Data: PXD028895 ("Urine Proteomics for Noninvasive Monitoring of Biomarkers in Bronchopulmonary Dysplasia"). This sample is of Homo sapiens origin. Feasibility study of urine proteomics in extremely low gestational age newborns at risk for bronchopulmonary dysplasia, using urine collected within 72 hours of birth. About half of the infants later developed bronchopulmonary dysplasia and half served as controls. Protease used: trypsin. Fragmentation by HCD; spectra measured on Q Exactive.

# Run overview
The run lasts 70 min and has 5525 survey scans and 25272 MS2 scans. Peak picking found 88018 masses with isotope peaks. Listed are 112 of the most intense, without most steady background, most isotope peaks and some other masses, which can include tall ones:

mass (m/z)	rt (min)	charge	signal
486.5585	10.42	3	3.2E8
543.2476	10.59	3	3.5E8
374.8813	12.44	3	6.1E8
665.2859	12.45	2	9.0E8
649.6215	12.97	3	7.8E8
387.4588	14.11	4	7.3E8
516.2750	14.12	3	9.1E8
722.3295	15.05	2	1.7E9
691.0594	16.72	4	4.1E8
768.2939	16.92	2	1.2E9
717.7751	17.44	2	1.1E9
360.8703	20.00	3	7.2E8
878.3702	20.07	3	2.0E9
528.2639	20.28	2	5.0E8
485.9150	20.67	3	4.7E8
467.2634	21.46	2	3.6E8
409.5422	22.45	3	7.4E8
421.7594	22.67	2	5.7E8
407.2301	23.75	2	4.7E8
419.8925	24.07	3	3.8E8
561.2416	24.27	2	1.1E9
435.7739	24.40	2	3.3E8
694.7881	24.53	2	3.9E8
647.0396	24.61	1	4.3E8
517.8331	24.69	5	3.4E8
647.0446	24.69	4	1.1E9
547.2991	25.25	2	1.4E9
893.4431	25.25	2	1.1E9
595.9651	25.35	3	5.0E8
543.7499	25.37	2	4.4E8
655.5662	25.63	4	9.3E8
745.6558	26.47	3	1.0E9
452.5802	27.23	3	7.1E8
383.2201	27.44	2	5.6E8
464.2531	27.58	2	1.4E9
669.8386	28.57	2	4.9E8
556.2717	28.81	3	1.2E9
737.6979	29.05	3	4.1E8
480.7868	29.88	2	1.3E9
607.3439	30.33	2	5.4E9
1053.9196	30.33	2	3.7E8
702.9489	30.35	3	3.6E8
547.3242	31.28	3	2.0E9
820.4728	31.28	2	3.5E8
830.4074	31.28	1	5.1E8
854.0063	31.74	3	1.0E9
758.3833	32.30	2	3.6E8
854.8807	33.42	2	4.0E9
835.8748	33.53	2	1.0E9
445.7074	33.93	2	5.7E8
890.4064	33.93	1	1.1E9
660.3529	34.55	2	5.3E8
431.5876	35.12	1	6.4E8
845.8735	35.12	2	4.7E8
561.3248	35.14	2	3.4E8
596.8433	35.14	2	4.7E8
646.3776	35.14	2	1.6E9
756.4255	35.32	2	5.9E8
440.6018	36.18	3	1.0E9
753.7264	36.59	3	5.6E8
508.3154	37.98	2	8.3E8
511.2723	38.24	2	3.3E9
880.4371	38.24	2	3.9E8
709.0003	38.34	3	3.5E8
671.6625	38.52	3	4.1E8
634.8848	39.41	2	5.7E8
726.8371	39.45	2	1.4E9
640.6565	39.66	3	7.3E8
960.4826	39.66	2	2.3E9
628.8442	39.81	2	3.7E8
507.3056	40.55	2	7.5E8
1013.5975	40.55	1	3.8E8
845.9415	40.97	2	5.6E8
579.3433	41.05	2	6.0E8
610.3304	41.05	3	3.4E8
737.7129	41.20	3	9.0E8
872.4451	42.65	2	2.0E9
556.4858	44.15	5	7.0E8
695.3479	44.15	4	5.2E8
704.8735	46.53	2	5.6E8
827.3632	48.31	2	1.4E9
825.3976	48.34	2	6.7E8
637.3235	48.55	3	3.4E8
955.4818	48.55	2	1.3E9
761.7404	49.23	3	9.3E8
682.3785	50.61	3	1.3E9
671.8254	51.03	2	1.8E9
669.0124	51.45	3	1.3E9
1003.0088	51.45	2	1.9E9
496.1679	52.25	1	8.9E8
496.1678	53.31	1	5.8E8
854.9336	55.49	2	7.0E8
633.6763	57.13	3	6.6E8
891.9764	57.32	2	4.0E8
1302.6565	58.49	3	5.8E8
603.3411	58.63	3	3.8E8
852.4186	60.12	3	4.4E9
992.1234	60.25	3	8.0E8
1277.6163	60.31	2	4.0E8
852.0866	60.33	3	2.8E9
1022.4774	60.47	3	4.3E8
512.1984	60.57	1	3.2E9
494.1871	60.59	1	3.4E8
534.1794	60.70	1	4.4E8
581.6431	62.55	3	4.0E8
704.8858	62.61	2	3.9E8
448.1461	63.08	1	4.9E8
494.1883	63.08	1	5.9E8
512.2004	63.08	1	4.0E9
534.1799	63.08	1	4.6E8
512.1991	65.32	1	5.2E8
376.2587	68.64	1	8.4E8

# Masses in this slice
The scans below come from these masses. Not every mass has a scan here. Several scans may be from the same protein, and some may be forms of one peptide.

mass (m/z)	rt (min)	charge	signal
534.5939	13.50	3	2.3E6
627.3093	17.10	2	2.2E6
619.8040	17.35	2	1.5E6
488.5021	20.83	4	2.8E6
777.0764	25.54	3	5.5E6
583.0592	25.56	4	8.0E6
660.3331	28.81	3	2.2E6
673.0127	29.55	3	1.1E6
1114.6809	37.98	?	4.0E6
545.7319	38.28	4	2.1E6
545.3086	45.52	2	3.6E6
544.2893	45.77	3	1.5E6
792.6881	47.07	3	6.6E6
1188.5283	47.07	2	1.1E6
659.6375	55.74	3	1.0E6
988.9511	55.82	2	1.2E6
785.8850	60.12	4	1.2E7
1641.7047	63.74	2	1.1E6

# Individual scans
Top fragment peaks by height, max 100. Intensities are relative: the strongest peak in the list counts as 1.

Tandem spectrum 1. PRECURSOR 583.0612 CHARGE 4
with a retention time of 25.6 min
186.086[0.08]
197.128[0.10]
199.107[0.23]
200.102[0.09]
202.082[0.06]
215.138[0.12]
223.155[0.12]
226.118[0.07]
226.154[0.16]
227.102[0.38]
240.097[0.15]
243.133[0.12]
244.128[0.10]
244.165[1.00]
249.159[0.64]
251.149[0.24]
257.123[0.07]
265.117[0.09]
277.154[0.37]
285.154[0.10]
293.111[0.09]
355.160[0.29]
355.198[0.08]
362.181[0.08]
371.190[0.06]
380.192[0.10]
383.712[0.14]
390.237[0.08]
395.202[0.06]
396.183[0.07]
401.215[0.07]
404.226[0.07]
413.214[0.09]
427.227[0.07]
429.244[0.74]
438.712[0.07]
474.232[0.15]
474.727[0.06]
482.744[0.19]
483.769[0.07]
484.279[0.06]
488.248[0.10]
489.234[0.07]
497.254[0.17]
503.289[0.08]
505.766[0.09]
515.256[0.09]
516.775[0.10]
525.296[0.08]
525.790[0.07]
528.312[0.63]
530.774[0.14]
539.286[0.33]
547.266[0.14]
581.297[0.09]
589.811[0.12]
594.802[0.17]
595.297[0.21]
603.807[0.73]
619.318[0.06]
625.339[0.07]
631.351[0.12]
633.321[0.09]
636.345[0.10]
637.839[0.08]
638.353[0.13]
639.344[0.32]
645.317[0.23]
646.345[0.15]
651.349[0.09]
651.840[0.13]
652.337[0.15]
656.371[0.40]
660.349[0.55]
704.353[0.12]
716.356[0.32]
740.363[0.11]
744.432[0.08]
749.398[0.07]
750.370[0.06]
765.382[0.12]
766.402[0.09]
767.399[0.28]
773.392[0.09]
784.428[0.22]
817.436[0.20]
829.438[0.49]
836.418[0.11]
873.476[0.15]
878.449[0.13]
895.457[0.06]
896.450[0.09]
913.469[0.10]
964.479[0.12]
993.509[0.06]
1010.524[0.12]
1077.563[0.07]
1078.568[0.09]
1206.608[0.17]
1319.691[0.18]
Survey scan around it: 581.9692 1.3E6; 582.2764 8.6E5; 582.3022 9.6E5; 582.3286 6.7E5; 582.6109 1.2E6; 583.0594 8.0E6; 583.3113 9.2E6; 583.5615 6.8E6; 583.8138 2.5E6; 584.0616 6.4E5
Fragment ions: y2 at 244.165, y4 at 429.244, b10²⁺ at 603.807, y5 at 528.312, b11²⁺ at 660.349, y6 at 656.371, int(PE) at 227.102, b9²⁺ at 539.286, y6-NH3 at 639.344, int(PEQ) at 355.160, y7-NH3 at 767.399, b2 at 251.149, int(PE-CO) at 199.107, y7 at 784.428, b10-NH3²⁺ at 595.297, b8²⁺ at 482.744, b11 at 1319.691, b10 at 1206.608, b10-H2O²⁺ at 594.802, y9-NH3²⁺ at 497.254, y2-H2O at 226.154, b11-NH3²⁺ 13C at 652.337, b8-NH3²⁺ at 474.232, b9-NH3²⁺ at 530.774, b11-NH3²⁺ at 651.840, a2 at 223.155, int(LE-CO) at 215.138, y9 at 1010.524, b8 at 964.479, int(LE) at 243.133, b6 at 765.382, b7 at 836.418, int(QVG) at 285.154, y8 at 913.469, b3 at 380.192, b5 at 636.345, int(QQVG) at 413.214, b13²⁺ at 773.392, y9²⁺ at 505.766, b11-H2O²⁺ at 651.349, int(AQ) at 200.102, y8-NH3 at 896.450, b9 13C at 1078.568, b3-H2O at 362.181, int(GQ) at 186.086, y3-NH3 at 355.198, int(QP) at 226.118, b9 at 1077.563, int(QQ) at 257.123, int(QLE) at 371.190, b5-NH3 at 619.318, y8-H2O at 895.457
Top hit: HLEKQEAQLELPEQQVGQPK
Estimated confidence: 99%
Apparently also in the isolation window: YEELQVTAGR, 2+, precursor 583.30. Ions: b2 at 293.111, y4 at 404.226, y5 at 503.289, y6 at 631.351, y7 at 744.432, y8 at 873.476

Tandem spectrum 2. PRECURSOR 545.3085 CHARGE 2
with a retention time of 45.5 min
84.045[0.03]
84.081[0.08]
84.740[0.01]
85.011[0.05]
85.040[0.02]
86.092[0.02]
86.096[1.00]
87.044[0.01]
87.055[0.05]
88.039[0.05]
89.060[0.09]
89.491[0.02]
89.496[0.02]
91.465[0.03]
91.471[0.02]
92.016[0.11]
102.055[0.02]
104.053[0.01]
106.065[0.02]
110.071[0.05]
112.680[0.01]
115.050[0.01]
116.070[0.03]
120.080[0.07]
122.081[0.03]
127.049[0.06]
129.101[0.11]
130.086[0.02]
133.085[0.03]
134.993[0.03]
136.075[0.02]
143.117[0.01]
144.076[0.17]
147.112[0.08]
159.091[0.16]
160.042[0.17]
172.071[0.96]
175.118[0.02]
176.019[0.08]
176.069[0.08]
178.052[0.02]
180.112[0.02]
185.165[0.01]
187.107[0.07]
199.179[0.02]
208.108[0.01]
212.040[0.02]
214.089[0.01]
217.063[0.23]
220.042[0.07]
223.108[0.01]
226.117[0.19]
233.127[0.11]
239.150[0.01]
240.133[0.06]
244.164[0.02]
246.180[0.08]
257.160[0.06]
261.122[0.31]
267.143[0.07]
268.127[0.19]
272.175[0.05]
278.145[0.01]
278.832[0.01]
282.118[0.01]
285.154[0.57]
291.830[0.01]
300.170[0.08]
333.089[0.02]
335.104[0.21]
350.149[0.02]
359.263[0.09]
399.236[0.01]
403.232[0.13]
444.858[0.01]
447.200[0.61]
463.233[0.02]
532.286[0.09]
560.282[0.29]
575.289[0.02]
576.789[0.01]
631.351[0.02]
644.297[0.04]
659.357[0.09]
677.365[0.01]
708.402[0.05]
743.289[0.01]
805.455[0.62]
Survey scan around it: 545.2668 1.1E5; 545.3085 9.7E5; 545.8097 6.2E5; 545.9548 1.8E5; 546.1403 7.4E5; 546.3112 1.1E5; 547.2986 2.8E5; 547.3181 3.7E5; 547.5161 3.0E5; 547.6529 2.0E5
Fragment ions: immonium L/I at 86.096, b2 at 172.071, y6 at 805.455, int(PYW) at 447.200, b3 at 285.154, int(PY) at 261.122, int(IPYW) at 560.282, b3-NH3 at 268.127, a2 at 144.076, immonium W at 159.091, y6²⁺ at 403.232, int(PY-CO) at 233.127, y1-H2O at 129.101, y3 at 359.263, y2 at 246.180, int(WI) at 300.170, y1 at 147.112, immonium K-NH3 at 84.081, b3-H2O at 267.143, a3 at 257.160, int(WI-CO) at 272.175, y5 at 708.402, a1 at 87.055, int(YW) at 350.149, y1-NH3 at 130.086, immonium Y at 136.075, int(YWI) at 463.233, int(WIV) at 399.236
Top hit: NGIPYWIVK
Estimated confidence: 99%

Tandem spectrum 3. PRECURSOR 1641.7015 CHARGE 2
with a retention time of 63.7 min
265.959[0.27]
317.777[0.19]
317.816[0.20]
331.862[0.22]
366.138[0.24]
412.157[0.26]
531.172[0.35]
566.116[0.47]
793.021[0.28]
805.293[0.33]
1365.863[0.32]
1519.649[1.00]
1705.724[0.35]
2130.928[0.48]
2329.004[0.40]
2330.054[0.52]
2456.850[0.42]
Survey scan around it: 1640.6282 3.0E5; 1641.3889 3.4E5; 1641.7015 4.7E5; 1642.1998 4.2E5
Fragment ions: y11 at 1519.649, y17 at 2130.928, y13 at 1705.724, b6-H2O at 805.293, b3-NH3 at 412.157
Top hit: QWNYAC[Carbamidomethyl]MPTPQSLGEPTEC[Carbamidomethyl]WWEEINR
Estimated confidence: 60%
Could also be: something unlisted 40%

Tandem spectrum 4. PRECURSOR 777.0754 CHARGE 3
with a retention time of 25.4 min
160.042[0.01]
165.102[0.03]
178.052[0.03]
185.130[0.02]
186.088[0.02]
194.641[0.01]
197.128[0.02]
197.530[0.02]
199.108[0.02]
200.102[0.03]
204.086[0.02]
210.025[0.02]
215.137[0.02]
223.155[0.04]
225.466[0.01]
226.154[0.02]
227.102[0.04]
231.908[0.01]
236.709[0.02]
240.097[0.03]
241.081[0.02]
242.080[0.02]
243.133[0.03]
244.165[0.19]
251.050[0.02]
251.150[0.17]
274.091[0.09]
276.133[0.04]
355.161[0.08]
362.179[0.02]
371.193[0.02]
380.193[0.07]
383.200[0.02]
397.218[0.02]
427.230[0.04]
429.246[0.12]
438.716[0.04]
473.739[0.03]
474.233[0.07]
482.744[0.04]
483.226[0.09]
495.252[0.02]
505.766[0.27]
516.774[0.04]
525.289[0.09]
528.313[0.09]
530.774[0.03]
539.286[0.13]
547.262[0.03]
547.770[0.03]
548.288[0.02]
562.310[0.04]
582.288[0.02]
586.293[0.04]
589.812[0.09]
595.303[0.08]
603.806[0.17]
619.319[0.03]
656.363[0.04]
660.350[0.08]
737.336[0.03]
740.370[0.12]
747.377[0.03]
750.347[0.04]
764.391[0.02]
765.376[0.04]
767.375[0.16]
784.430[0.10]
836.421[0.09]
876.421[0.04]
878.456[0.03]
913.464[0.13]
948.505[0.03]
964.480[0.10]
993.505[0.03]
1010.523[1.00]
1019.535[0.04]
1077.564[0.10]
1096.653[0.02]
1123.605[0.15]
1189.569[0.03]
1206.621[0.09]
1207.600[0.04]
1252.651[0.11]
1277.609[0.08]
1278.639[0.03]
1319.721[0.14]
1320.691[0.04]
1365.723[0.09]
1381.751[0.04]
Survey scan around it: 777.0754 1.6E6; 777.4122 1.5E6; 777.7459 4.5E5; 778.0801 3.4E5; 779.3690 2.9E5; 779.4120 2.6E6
Same neutral mass as scan 1, at another charge and at about the same time. The peaks in common include scan 1's y2, y4, y5, y6, y7, y8, y9 and y9²⁺.
Fragment ions: y9 at 1010.523, y9²⁺ at 505.766, y2 at 244.165, b10²⁺ at 603.806, b2 at 251.150, y10 at 1123.605, b9²⁺ at 539.286, y8 at 913.464, y4 at 429.246, y11 at 1252.651, y7 at 784.430, b9 at 1077.564, b8 at 964.480, b10 at 1206.621, y12 at 1365.723, b7 at 836.421, y5 at 528.313, int(PEQ) at 355.161, b11²⁺ at 660.350, b10-NH3²⁺ at 595.303, b8-NH3²⁺ at 474.233, b3 at 380.193, int(PE) at 227.102, y10²⁺ at 562.310, b6 at 765.376, b8²⁺ at 482.744, y6 at 656.363, a2 at 223.155, int(LE) at 243.133, b8-H2O²⁺ at 473.739, b6-H2O at 747.377, b9-NH3²⁺ at 530.774, int(AQ) at 200.102, y9-NH3 at 993.505, b10-NH3 at 1189.569, b5-NH3 at 619.319, y2-H2O at 226.154, b6²⁺ at 383.200, b13-H2O²⁺ at 764.391, int(QLE) at 371.193, int(LE-CO) at 215.137, int(PEQQV) at 582.288, b3-H2O at 362.179, int(PE-CO) at 199.108, int(GQ) at 186.088
Top hit: HLEKQEAQLELPEQQVGQPK
Estimated confidence: 99%

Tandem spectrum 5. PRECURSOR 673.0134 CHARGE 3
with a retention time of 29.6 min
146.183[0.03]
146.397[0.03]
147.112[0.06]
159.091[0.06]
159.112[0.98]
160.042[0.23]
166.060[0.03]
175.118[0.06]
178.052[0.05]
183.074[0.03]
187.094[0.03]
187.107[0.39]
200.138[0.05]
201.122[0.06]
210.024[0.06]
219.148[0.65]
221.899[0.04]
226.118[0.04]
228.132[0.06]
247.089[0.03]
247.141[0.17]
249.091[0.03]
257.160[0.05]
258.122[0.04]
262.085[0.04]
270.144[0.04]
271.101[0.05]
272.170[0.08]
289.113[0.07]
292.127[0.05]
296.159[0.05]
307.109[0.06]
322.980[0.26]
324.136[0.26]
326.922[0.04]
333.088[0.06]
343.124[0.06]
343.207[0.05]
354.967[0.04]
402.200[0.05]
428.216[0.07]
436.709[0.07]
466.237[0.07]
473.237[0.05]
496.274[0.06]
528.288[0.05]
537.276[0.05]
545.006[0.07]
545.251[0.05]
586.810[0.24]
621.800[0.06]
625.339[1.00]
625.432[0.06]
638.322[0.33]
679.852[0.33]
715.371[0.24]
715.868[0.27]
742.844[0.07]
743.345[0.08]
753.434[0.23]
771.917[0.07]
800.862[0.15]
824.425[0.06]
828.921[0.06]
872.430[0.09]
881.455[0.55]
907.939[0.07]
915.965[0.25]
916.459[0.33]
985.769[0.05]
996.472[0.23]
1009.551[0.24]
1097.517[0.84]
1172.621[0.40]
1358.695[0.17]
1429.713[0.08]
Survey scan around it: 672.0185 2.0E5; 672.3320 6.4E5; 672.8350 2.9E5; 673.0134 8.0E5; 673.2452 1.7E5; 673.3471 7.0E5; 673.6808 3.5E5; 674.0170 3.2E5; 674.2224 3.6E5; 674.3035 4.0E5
Fragment ions: y6 at 625.339, a2 at 159.112, y10 at 1172.621, b2 at 187.107, y11²⁺ at 679.852, y16²⁺ 13C at 916.459, y12²⁺ 13C at 715.868, y16²⁺ at 915.965, y9 at 1009.551, y10²⁺ at 586.810, y12²⁺ at 715.371, y7 at 753.434, y11 at 1358.695, y2 at 272.170, y12 at 1429.713, y13²⁺ at 771.917, int(SSN) at 289.113, y14²⁺ at 828.921, y1 at 175.118, immonium W at 159.091, int(NL) at 228.132, int(SSNL) at 402.200, int(QK) at 257.160, y3 at 343.207, int(YQ) at 292.127, int(NL-CO) at 200.138, y5 at 528.288, int(SSN-H2O) at 271.101, int(AW) at 258.122
Top hit: SVSSNLAWYQQKPGQAPR
Estimated confidence: 99%

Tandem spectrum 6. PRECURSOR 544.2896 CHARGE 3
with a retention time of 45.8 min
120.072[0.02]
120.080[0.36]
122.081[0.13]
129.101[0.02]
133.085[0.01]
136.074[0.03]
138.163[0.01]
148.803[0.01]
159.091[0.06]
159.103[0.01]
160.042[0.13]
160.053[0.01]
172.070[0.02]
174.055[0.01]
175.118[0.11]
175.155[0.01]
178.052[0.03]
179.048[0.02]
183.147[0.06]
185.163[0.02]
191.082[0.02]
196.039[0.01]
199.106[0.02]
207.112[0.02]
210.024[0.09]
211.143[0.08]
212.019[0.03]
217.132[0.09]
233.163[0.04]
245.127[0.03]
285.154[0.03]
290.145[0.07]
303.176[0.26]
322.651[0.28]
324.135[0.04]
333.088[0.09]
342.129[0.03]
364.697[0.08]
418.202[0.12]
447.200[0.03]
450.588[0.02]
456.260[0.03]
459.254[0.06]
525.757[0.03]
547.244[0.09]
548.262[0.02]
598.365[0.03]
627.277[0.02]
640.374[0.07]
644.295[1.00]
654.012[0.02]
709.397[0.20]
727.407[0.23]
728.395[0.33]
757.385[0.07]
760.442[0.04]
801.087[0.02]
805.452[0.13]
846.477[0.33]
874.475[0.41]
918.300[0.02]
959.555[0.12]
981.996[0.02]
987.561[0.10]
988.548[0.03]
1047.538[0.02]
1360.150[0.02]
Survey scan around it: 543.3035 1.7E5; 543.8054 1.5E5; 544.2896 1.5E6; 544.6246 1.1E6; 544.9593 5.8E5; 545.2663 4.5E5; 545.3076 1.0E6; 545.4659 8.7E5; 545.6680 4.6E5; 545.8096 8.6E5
Fragment ions: y6 at 644.295, b8 at 874.475, immonium F at 120.080, a8 at 846.477, y6²⁺ at 322.651, y3 at 303.176, b7 at 727.407, b7-H2O at 709.397, y4 at 418.202, y1 at 175.118, b9 at 987.561, y5 at 547.244, int(LP) at 211.143, b6 at 640.374, y7 at 757.385, int(LP-CO) at 183.147, b4 at 456.260, int(PED) at 342.129, y6-NH3 at 627.277
Top hit: GRLEIASFLPEDAGR
Estimated confidence: 99%

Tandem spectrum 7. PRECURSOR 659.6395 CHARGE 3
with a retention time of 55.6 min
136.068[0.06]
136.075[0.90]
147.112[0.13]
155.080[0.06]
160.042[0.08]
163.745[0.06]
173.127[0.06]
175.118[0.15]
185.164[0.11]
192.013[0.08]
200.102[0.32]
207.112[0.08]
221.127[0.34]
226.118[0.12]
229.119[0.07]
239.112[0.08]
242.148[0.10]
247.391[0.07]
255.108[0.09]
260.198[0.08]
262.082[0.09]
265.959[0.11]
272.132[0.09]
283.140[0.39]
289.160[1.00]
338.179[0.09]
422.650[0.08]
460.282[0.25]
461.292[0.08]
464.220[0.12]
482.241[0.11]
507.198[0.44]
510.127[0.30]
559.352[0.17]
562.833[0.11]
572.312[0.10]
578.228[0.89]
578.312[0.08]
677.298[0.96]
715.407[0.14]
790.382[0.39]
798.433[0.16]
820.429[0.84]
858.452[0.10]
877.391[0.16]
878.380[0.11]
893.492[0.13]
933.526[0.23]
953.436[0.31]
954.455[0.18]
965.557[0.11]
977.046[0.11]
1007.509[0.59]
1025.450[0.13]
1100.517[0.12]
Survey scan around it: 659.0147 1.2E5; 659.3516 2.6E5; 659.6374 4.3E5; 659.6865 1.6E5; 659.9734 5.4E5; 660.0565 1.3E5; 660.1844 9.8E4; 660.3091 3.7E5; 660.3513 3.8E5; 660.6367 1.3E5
Fragment ions: y2 at 289.160, y6 at 677.298, immonium Y at 136.075, y5 at 578.228, y4 at 507.198, y7 at 790.382, int(PAN) at 283.140, int(AQ) at 200.102, y8 at 953.436, b8 at 877.391, y1 at 175.118, y9 at 1100.517, b4 at 464.220, y2-NH3 at 272.132, a2 at 207.112
Top hit: YAQTPANMFYIVACDNR
Estimated confidence: 99%

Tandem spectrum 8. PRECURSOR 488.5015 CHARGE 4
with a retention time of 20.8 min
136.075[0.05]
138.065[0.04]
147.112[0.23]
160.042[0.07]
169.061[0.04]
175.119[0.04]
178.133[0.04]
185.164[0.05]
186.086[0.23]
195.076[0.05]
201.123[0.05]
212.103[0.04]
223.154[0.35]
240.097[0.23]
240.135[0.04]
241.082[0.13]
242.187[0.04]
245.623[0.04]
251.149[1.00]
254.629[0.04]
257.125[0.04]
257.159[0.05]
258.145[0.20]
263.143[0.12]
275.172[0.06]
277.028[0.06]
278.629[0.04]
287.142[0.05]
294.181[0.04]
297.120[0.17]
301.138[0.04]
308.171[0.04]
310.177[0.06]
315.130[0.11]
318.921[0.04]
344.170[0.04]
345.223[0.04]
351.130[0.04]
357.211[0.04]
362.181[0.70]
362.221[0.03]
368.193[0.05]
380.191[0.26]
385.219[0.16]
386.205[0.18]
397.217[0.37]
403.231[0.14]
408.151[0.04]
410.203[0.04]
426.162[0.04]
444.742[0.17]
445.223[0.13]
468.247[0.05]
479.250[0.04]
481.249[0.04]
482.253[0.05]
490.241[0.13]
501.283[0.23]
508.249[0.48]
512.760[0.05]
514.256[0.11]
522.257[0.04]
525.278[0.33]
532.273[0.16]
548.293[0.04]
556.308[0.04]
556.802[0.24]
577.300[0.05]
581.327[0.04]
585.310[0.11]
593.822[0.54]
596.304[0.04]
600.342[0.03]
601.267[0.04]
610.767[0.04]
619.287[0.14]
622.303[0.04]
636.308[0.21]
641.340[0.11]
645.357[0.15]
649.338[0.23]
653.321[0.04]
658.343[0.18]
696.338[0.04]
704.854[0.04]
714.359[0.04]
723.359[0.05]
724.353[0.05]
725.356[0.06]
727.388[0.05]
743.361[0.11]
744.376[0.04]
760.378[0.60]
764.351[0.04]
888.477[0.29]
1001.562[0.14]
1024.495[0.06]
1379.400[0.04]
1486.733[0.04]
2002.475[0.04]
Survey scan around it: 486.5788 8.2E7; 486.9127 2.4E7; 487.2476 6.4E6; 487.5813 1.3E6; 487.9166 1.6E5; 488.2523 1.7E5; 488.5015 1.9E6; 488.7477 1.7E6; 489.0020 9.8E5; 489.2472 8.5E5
Fragment ions: b2 at 251.149, b3-H2O at 362.181, y6 at 760.378, y10²⁺ at 593.822, b4 at 508.249, a2 at 223.154, y7 at 888.477, b3 at 380.191, y9-NH3²⁺ at 556.802, y8²⁺ at 501.283, int(GQ) at 186.086, y1 at 147.112, y11-H2O²⁺ at 649.338, b5 at 636.308, y2-NH3 at 258.145, y3-NH3 at 386.205, y11²⁺ at 658.343, y7²⁺ at 444.742, int(QEG-H2O) at 297.120, y3-H2O at 385.219, y4 at 532.273, y5 at 645.357, b5-NH3 at 619.287, y3 at 403.231, y8 at 1001.562, b4-H2O at 490.241, int(QEG) at 315.130, y10-NH3²⁺ at 585.310, y6-NH3 at 743.361, y4-H2O at 514.256, y2 at 275.172, y2-H2O at 257.159, b10²⁺ at 596.304, y9-H2O²⁺ at 556.308, int(QQ) at 257.125, int(LKD) at 357.211, b4²⁺ at 254.629, b4-H2O²⁺ at 245.623, int(LK) at 242.187
Top hit: HLEQQEGQLKDLEQQK
Estimated confidence: 99%

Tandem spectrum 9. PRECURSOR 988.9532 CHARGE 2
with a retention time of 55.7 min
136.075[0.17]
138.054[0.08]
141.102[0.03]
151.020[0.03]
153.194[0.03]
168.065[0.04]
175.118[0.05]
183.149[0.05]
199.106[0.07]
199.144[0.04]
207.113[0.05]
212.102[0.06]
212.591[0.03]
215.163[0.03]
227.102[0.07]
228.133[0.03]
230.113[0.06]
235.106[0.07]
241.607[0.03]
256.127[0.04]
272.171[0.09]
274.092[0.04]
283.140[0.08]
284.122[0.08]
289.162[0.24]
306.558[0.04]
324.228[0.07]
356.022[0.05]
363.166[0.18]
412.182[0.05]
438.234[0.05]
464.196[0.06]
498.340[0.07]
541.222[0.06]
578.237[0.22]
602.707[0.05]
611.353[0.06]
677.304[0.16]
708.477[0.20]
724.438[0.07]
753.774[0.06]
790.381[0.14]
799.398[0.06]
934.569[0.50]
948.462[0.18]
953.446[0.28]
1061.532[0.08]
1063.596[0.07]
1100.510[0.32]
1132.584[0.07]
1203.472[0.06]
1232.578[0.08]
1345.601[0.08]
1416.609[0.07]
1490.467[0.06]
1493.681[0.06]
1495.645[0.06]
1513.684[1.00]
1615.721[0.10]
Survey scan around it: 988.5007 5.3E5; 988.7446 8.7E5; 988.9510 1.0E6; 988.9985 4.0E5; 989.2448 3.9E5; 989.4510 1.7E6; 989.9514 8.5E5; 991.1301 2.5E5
The same neutral mass as scan 7, at another charge and at about the same time. The peaks in common include that scan's y1, y2, y5, y6, y7, y8 and y9.
Fragment ions: y13 at 1513.684, y9 at 1100.510, y8 at 953.446, y2 at 289.162, y5 at 578.237, b3 at 363.166, immonium Y at 136.075, y6 at 677.304, y7 at 790.381, int(PAN) at 283.140, y11 at 1345.601, int(TP) at 199.106, b2 at 235.106, int(QT) at 230.113, int(ANMF) at 464.196, int(QT-H2O) at 212.102, a2 at 207.113, y1 at 175.118
Top hit: YAQTPANMFYIVACDNR
Estimated confidence: 99%

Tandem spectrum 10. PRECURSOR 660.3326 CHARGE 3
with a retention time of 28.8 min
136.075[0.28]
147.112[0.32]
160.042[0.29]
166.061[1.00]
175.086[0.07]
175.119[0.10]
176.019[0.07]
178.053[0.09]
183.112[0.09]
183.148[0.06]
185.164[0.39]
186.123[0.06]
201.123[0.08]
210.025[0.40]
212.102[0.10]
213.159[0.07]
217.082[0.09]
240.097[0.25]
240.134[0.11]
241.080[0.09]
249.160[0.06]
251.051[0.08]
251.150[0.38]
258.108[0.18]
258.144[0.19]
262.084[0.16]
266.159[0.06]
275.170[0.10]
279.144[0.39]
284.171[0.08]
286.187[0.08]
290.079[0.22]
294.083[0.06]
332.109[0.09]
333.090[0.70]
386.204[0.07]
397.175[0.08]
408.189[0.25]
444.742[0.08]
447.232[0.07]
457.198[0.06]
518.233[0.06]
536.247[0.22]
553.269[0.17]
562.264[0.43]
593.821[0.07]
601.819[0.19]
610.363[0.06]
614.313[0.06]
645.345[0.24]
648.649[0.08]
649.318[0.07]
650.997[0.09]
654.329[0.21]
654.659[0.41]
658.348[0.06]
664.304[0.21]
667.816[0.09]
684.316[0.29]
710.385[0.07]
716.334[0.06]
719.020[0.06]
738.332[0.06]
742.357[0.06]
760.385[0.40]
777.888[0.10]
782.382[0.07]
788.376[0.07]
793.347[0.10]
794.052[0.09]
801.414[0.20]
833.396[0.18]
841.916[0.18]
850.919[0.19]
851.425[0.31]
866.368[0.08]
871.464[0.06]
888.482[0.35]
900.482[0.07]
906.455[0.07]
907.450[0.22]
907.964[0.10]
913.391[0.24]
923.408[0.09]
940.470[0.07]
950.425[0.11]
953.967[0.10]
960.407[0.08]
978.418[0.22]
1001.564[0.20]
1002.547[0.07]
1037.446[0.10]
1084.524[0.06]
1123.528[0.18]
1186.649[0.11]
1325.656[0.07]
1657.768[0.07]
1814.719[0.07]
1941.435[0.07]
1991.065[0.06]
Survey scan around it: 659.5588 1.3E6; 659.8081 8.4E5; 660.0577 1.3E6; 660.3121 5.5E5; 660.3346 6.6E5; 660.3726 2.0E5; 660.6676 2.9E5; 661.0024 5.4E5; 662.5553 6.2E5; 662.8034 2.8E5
Relative to scan 8, this peptide measures about 28.00 Da heavier. Recurring here: that scan's y2, y5, y6, y7, y7²⁺, y8, y10²⁺ and y11²⁺. Moved by the same mass: that scan's b2 to 279.144, b3 to 408.189, b4 to 536.247, b5 to 664.304.
Fragment ions: b1 at 166.061, prec-NH3³⁺ at 654.659, y6 at 760.385, b2 at 279.144, a2 at 251.150, y7 at 888.482, y1 at 147.112, y14²⁺ 13C at 851.425, int(EQ-H2O) at 240.097, b3 at 408.189, y5 at 645.345, b4 at 536.247, y15²⁺ at 907.450, b8 at 978.418, b5 at 664.304, prec-H2O³⁺ at 654.329, y8 at 1001.564, y14²⁺ at 850.919, y2-NH3 at 258.144, y14-H2O²⁺ at 841.916, int(EQ) at 258.108, a8 at 950.425, y10 at 1186.649, y13-NH3²⁺ at 777.888, y2 at 275.170, b6 at 793.347, b11²⁺ at 667.816, y7²⁺ at 444.742, b8-H2O at 960.407, b6²⁺ at 397.175, y10²⁺ at 593.821, y3-NH3 at 386.204, y7-NH3 at 871.464, y11²⁺ at 658.348, b4-H2O at 518.233
Top hit: [Formyl]-HLEQQEGQLKDLEQQK
Estimated confidence: 85%
Could also be: something unlisted 15%

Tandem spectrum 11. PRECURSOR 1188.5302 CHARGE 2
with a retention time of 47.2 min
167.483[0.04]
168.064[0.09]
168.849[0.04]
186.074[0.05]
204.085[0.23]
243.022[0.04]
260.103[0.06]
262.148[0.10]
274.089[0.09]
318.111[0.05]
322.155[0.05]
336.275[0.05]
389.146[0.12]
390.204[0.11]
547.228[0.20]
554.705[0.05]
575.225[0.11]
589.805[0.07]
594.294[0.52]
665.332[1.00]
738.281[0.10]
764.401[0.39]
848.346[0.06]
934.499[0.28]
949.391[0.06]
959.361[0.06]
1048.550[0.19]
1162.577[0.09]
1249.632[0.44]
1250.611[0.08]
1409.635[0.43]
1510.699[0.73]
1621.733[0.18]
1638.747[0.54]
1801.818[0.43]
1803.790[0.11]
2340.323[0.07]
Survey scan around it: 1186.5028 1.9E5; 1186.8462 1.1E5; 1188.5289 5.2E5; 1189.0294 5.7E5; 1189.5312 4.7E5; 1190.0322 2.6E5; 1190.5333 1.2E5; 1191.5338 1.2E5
Fragment ions: y6 at 665.332, y14 at 1510.699, y15 at 1638.747, y5 at 594.294, y12 at 1249.632, y13 at 1409.635, y16 at 1801.818, y7 at 764.401, y9 at 934.499, a5 at 547.228, y10 at 1048.550, y15-NH3 at 1621.733, b4 at 389.146, b5 at 575.225, y3 at 390.204, b6 at 738.281, y2 at 262.148, y11 at 1162.577, b8-H2O at 949.391, b7-H2O at 848.346, b3 at 260.103, int(GME) at 318.111
Top hit: AGMEWYQTC[Carbamidomethyl]SNNGLVAGFQSR
Estimated confidence: 99%

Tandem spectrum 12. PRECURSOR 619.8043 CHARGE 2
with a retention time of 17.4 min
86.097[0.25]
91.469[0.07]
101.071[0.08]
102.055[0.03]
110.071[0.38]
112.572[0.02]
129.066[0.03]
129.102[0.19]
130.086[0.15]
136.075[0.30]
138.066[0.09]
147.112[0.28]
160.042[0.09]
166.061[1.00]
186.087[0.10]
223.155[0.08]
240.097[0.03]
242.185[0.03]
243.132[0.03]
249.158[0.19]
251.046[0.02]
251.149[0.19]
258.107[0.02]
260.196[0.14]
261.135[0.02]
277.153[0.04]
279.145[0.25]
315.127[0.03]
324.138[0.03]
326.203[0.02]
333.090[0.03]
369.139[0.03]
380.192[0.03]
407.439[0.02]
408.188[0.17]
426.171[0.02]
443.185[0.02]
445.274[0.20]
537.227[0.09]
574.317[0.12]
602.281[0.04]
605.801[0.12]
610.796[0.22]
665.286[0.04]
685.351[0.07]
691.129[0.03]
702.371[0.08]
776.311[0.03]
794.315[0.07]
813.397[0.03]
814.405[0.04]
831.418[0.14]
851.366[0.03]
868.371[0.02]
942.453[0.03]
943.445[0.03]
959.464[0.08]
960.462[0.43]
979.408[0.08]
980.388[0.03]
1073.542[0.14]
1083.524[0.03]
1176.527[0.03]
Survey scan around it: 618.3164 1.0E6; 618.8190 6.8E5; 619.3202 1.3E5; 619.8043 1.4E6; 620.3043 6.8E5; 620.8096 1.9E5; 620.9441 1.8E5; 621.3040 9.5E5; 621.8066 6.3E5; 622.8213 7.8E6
Fragment ions: b1 at 166.061, y8 at 960.462, immonium H at 110.071, y1 at 147.112, immonium L/I at 86.097, b2 at 279.145, prec-H2O²⁺ at 610.796, y4 at 445.274, a2 at 251.149, y1-H2O at 129.102, b3 at 408.188, y1-NH3 at 130.086, y9 at 1073.542, y2 at 260.196, y7 at 831.418, y5 at 574.317, int(GQ) at 186.087, a1 at 138.066, b4 at 537.227, y6 at 702.371, b8 at 979.408, immonium Q at 101.071, y6-NH3 at 685.351, b5 at 665.286, a3 at 380.192, immonium E at 102.055, b5-H2O²⁺ at 324.138, y2-H2O at 242.185, int(EQ-H2O) at 240.097, int(QEG) at 315.127, b6-H2O at 776.311, int(LE) at 243.132, y8-H2O at 942.453, b2-H2O at 261.135, int(QEGQ) at 443.185, int(EQ) at 258.107
Top hit: [Formyl]-HLEEQEGQLK
Estimated confidence: 90%

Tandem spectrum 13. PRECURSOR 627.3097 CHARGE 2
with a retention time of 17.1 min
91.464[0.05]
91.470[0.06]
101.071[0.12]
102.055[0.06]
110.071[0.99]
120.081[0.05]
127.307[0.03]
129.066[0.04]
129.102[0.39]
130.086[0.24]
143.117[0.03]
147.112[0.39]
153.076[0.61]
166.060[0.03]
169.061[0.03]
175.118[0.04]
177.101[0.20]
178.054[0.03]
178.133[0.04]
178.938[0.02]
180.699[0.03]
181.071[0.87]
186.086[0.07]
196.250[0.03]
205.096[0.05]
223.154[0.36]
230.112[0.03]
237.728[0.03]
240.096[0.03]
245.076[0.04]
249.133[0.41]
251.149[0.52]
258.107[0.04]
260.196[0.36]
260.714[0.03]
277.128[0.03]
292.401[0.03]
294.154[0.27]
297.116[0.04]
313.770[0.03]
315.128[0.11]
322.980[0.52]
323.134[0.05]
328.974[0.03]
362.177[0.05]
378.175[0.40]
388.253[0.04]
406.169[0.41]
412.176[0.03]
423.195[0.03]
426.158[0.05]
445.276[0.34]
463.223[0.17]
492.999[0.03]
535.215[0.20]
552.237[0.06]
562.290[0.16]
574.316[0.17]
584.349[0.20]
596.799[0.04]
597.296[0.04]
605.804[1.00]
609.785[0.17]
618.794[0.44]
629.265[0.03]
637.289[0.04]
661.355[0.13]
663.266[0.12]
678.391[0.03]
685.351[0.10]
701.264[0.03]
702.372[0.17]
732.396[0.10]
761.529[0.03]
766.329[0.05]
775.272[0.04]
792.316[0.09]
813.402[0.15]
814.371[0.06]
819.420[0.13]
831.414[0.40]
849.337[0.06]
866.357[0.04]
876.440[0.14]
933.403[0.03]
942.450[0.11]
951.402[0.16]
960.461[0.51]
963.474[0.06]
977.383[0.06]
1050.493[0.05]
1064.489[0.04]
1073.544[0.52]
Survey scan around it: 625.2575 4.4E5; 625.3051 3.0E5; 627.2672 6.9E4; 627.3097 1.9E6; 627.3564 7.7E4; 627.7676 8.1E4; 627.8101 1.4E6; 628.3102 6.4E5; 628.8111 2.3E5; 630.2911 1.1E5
Compared with scan 12, this peptide measures about 15.01 Da heavier. Shared peaks include scan 12's y1, y2, y4, y5, y6, y7, y8 and y9. Moved by the same mass: scan 12's b1 to 181.071, b2 to 294.154, b3 to 423.195, b4 to 552.237.
Fragment ions: immonium H at 110.071, b1 at 181.071, a1 at 153.076, y9 at 1073.544, y8 at 960.461, prec-NH3²⁺ at 618.794, y7 at 831.414, y1-H2O at 129.102, y1 at 147.112, y2 at 260.196, y4 at 445.276, b2 at 294.154, y1-NH3 at 130.086, y6 at 702.372, y5 at 574.316, y7-H2O at 813.402, immonium Q at 101.071, b5-NH3 at 663.266, int(QEG) at 315.128, y8-H2O at 942.450, y6-NH3 at 685.351, b6-NH3 at 792.316, int(GQ) at 186.086, b8-NH3 at 977.383, b4 at 552.237, b7-NH3 at 849.337, immonium E at 102.055, b7 at 866.357, int(QEG-H2O) at 297.116, y3 at 388.253, int(EQ) at 258.107, int(EQ-CO) at 230.112, b3 at 423.195, int(EQ-H2O) at 240.096
Top hit: [Carbamyl]-HLEEQEGQLK
Estimated confidence: 90%

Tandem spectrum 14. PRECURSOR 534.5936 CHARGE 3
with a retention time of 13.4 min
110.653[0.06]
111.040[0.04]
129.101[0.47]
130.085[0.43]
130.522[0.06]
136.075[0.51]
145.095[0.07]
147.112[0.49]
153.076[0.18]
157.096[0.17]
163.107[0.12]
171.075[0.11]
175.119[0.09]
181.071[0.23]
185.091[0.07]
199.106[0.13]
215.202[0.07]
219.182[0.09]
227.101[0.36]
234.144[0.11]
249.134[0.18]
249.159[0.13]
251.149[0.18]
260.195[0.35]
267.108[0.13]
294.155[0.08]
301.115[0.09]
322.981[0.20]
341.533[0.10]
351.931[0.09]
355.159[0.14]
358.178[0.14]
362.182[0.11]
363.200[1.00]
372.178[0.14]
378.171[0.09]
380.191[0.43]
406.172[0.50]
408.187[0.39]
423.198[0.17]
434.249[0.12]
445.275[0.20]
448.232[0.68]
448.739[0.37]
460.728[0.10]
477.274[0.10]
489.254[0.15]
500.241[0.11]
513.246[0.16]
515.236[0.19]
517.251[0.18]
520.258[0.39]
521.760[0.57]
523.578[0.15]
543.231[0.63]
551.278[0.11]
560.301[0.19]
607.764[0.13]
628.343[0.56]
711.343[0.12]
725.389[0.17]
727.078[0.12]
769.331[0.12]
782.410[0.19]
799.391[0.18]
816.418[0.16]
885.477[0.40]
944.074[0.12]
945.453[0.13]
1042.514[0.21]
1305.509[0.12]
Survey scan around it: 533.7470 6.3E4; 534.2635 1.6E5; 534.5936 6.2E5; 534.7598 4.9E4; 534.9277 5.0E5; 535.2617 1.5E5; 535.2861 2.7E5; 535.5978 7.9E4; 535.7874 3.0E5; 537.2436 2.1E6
Fragment ions: y9²⁺ at 521.760, y1 at 147.112, y1-H2O at 129.101, y1-NH3 at 130.085, int(LEH) at 380.191, y2 at 260.195, b1 at 181.071, y9 at 1042.514, y4 at 445.275, y5 at 560.301, y7-NH3 at 799.391, a1 at 153.076, b3 at 423.198, y7 at 816.418, y9-NH3²⁺ at 513.246, int(PEQ) at 355.159, b10²⁺ at 607.764, y8 at 945.453, int(LEH-H2O) at 362.182, int(QDG) at 301.115, b2 at 294.155
Top hit: [Carbamyl]-HLEHPEQQDGQLK
Estimated confidence: 85%
Could also be: something unlisted 15%

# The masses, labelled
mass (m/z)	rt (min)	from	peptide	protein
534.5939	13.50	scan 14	[Carbamyl]-HLEHPEQQDGQLK	IVL
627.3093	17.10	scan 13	[Carbamyl]-HLEEQEGQLK	IVL
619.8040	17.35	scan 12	[Formyl]-HLEEQEGQLK	IVL
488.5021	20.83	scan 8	HLEQQEGQLKDLEQQK	IVL
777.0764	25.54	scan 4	HLEKQEAQLELPEQQVGQPK	IVL
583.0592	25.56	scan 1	HLEKQEAQLELPEQQVGQPK	IVL
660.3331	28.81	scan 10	[Formyl]-HLEQQEGQLKDLEQQK	IVL
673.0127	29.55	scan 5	SVSSNLAWYQQKPGQAPR	IGKV3-15 (or a close relative)
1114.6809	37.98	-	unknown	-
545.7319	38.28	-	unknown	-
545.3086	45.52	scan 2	NGIPYWIVK	CTSH
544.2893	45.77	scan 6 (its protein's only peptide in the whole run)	GRLEIASFLPEDAGR	FGFR4 (rests on one peptide)
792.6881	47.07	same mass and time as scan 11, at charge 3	AGMEWYQTC[Carbamidomethyl]SNNGLVAGFQSR	DPT
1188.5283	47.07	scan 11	AGMEWYQTC[Carbamidomethyl]SNNGLVAGFQSR	DPT
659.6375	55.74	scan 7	YAQTPANMFYIVACDNR	RNASE2
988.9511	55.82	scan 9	YAQTPANMFYIVACDNR	RNASE2
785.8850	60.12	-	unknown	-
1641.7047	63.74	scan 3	QWNYAC[Carbamidomethyl]MPTPQSLGEPTEC[Carbamidomethyl]WWEEINR (uncertain)	DPT, if the peptide is right

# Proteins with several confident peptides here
- Scans 1, 4, 8, 10, 12, 13 and 14: 4 peptides of Involucrin (IVL, P07476). These scans cover residues 432-441, 482-501 and 509-537 of its 585 residues.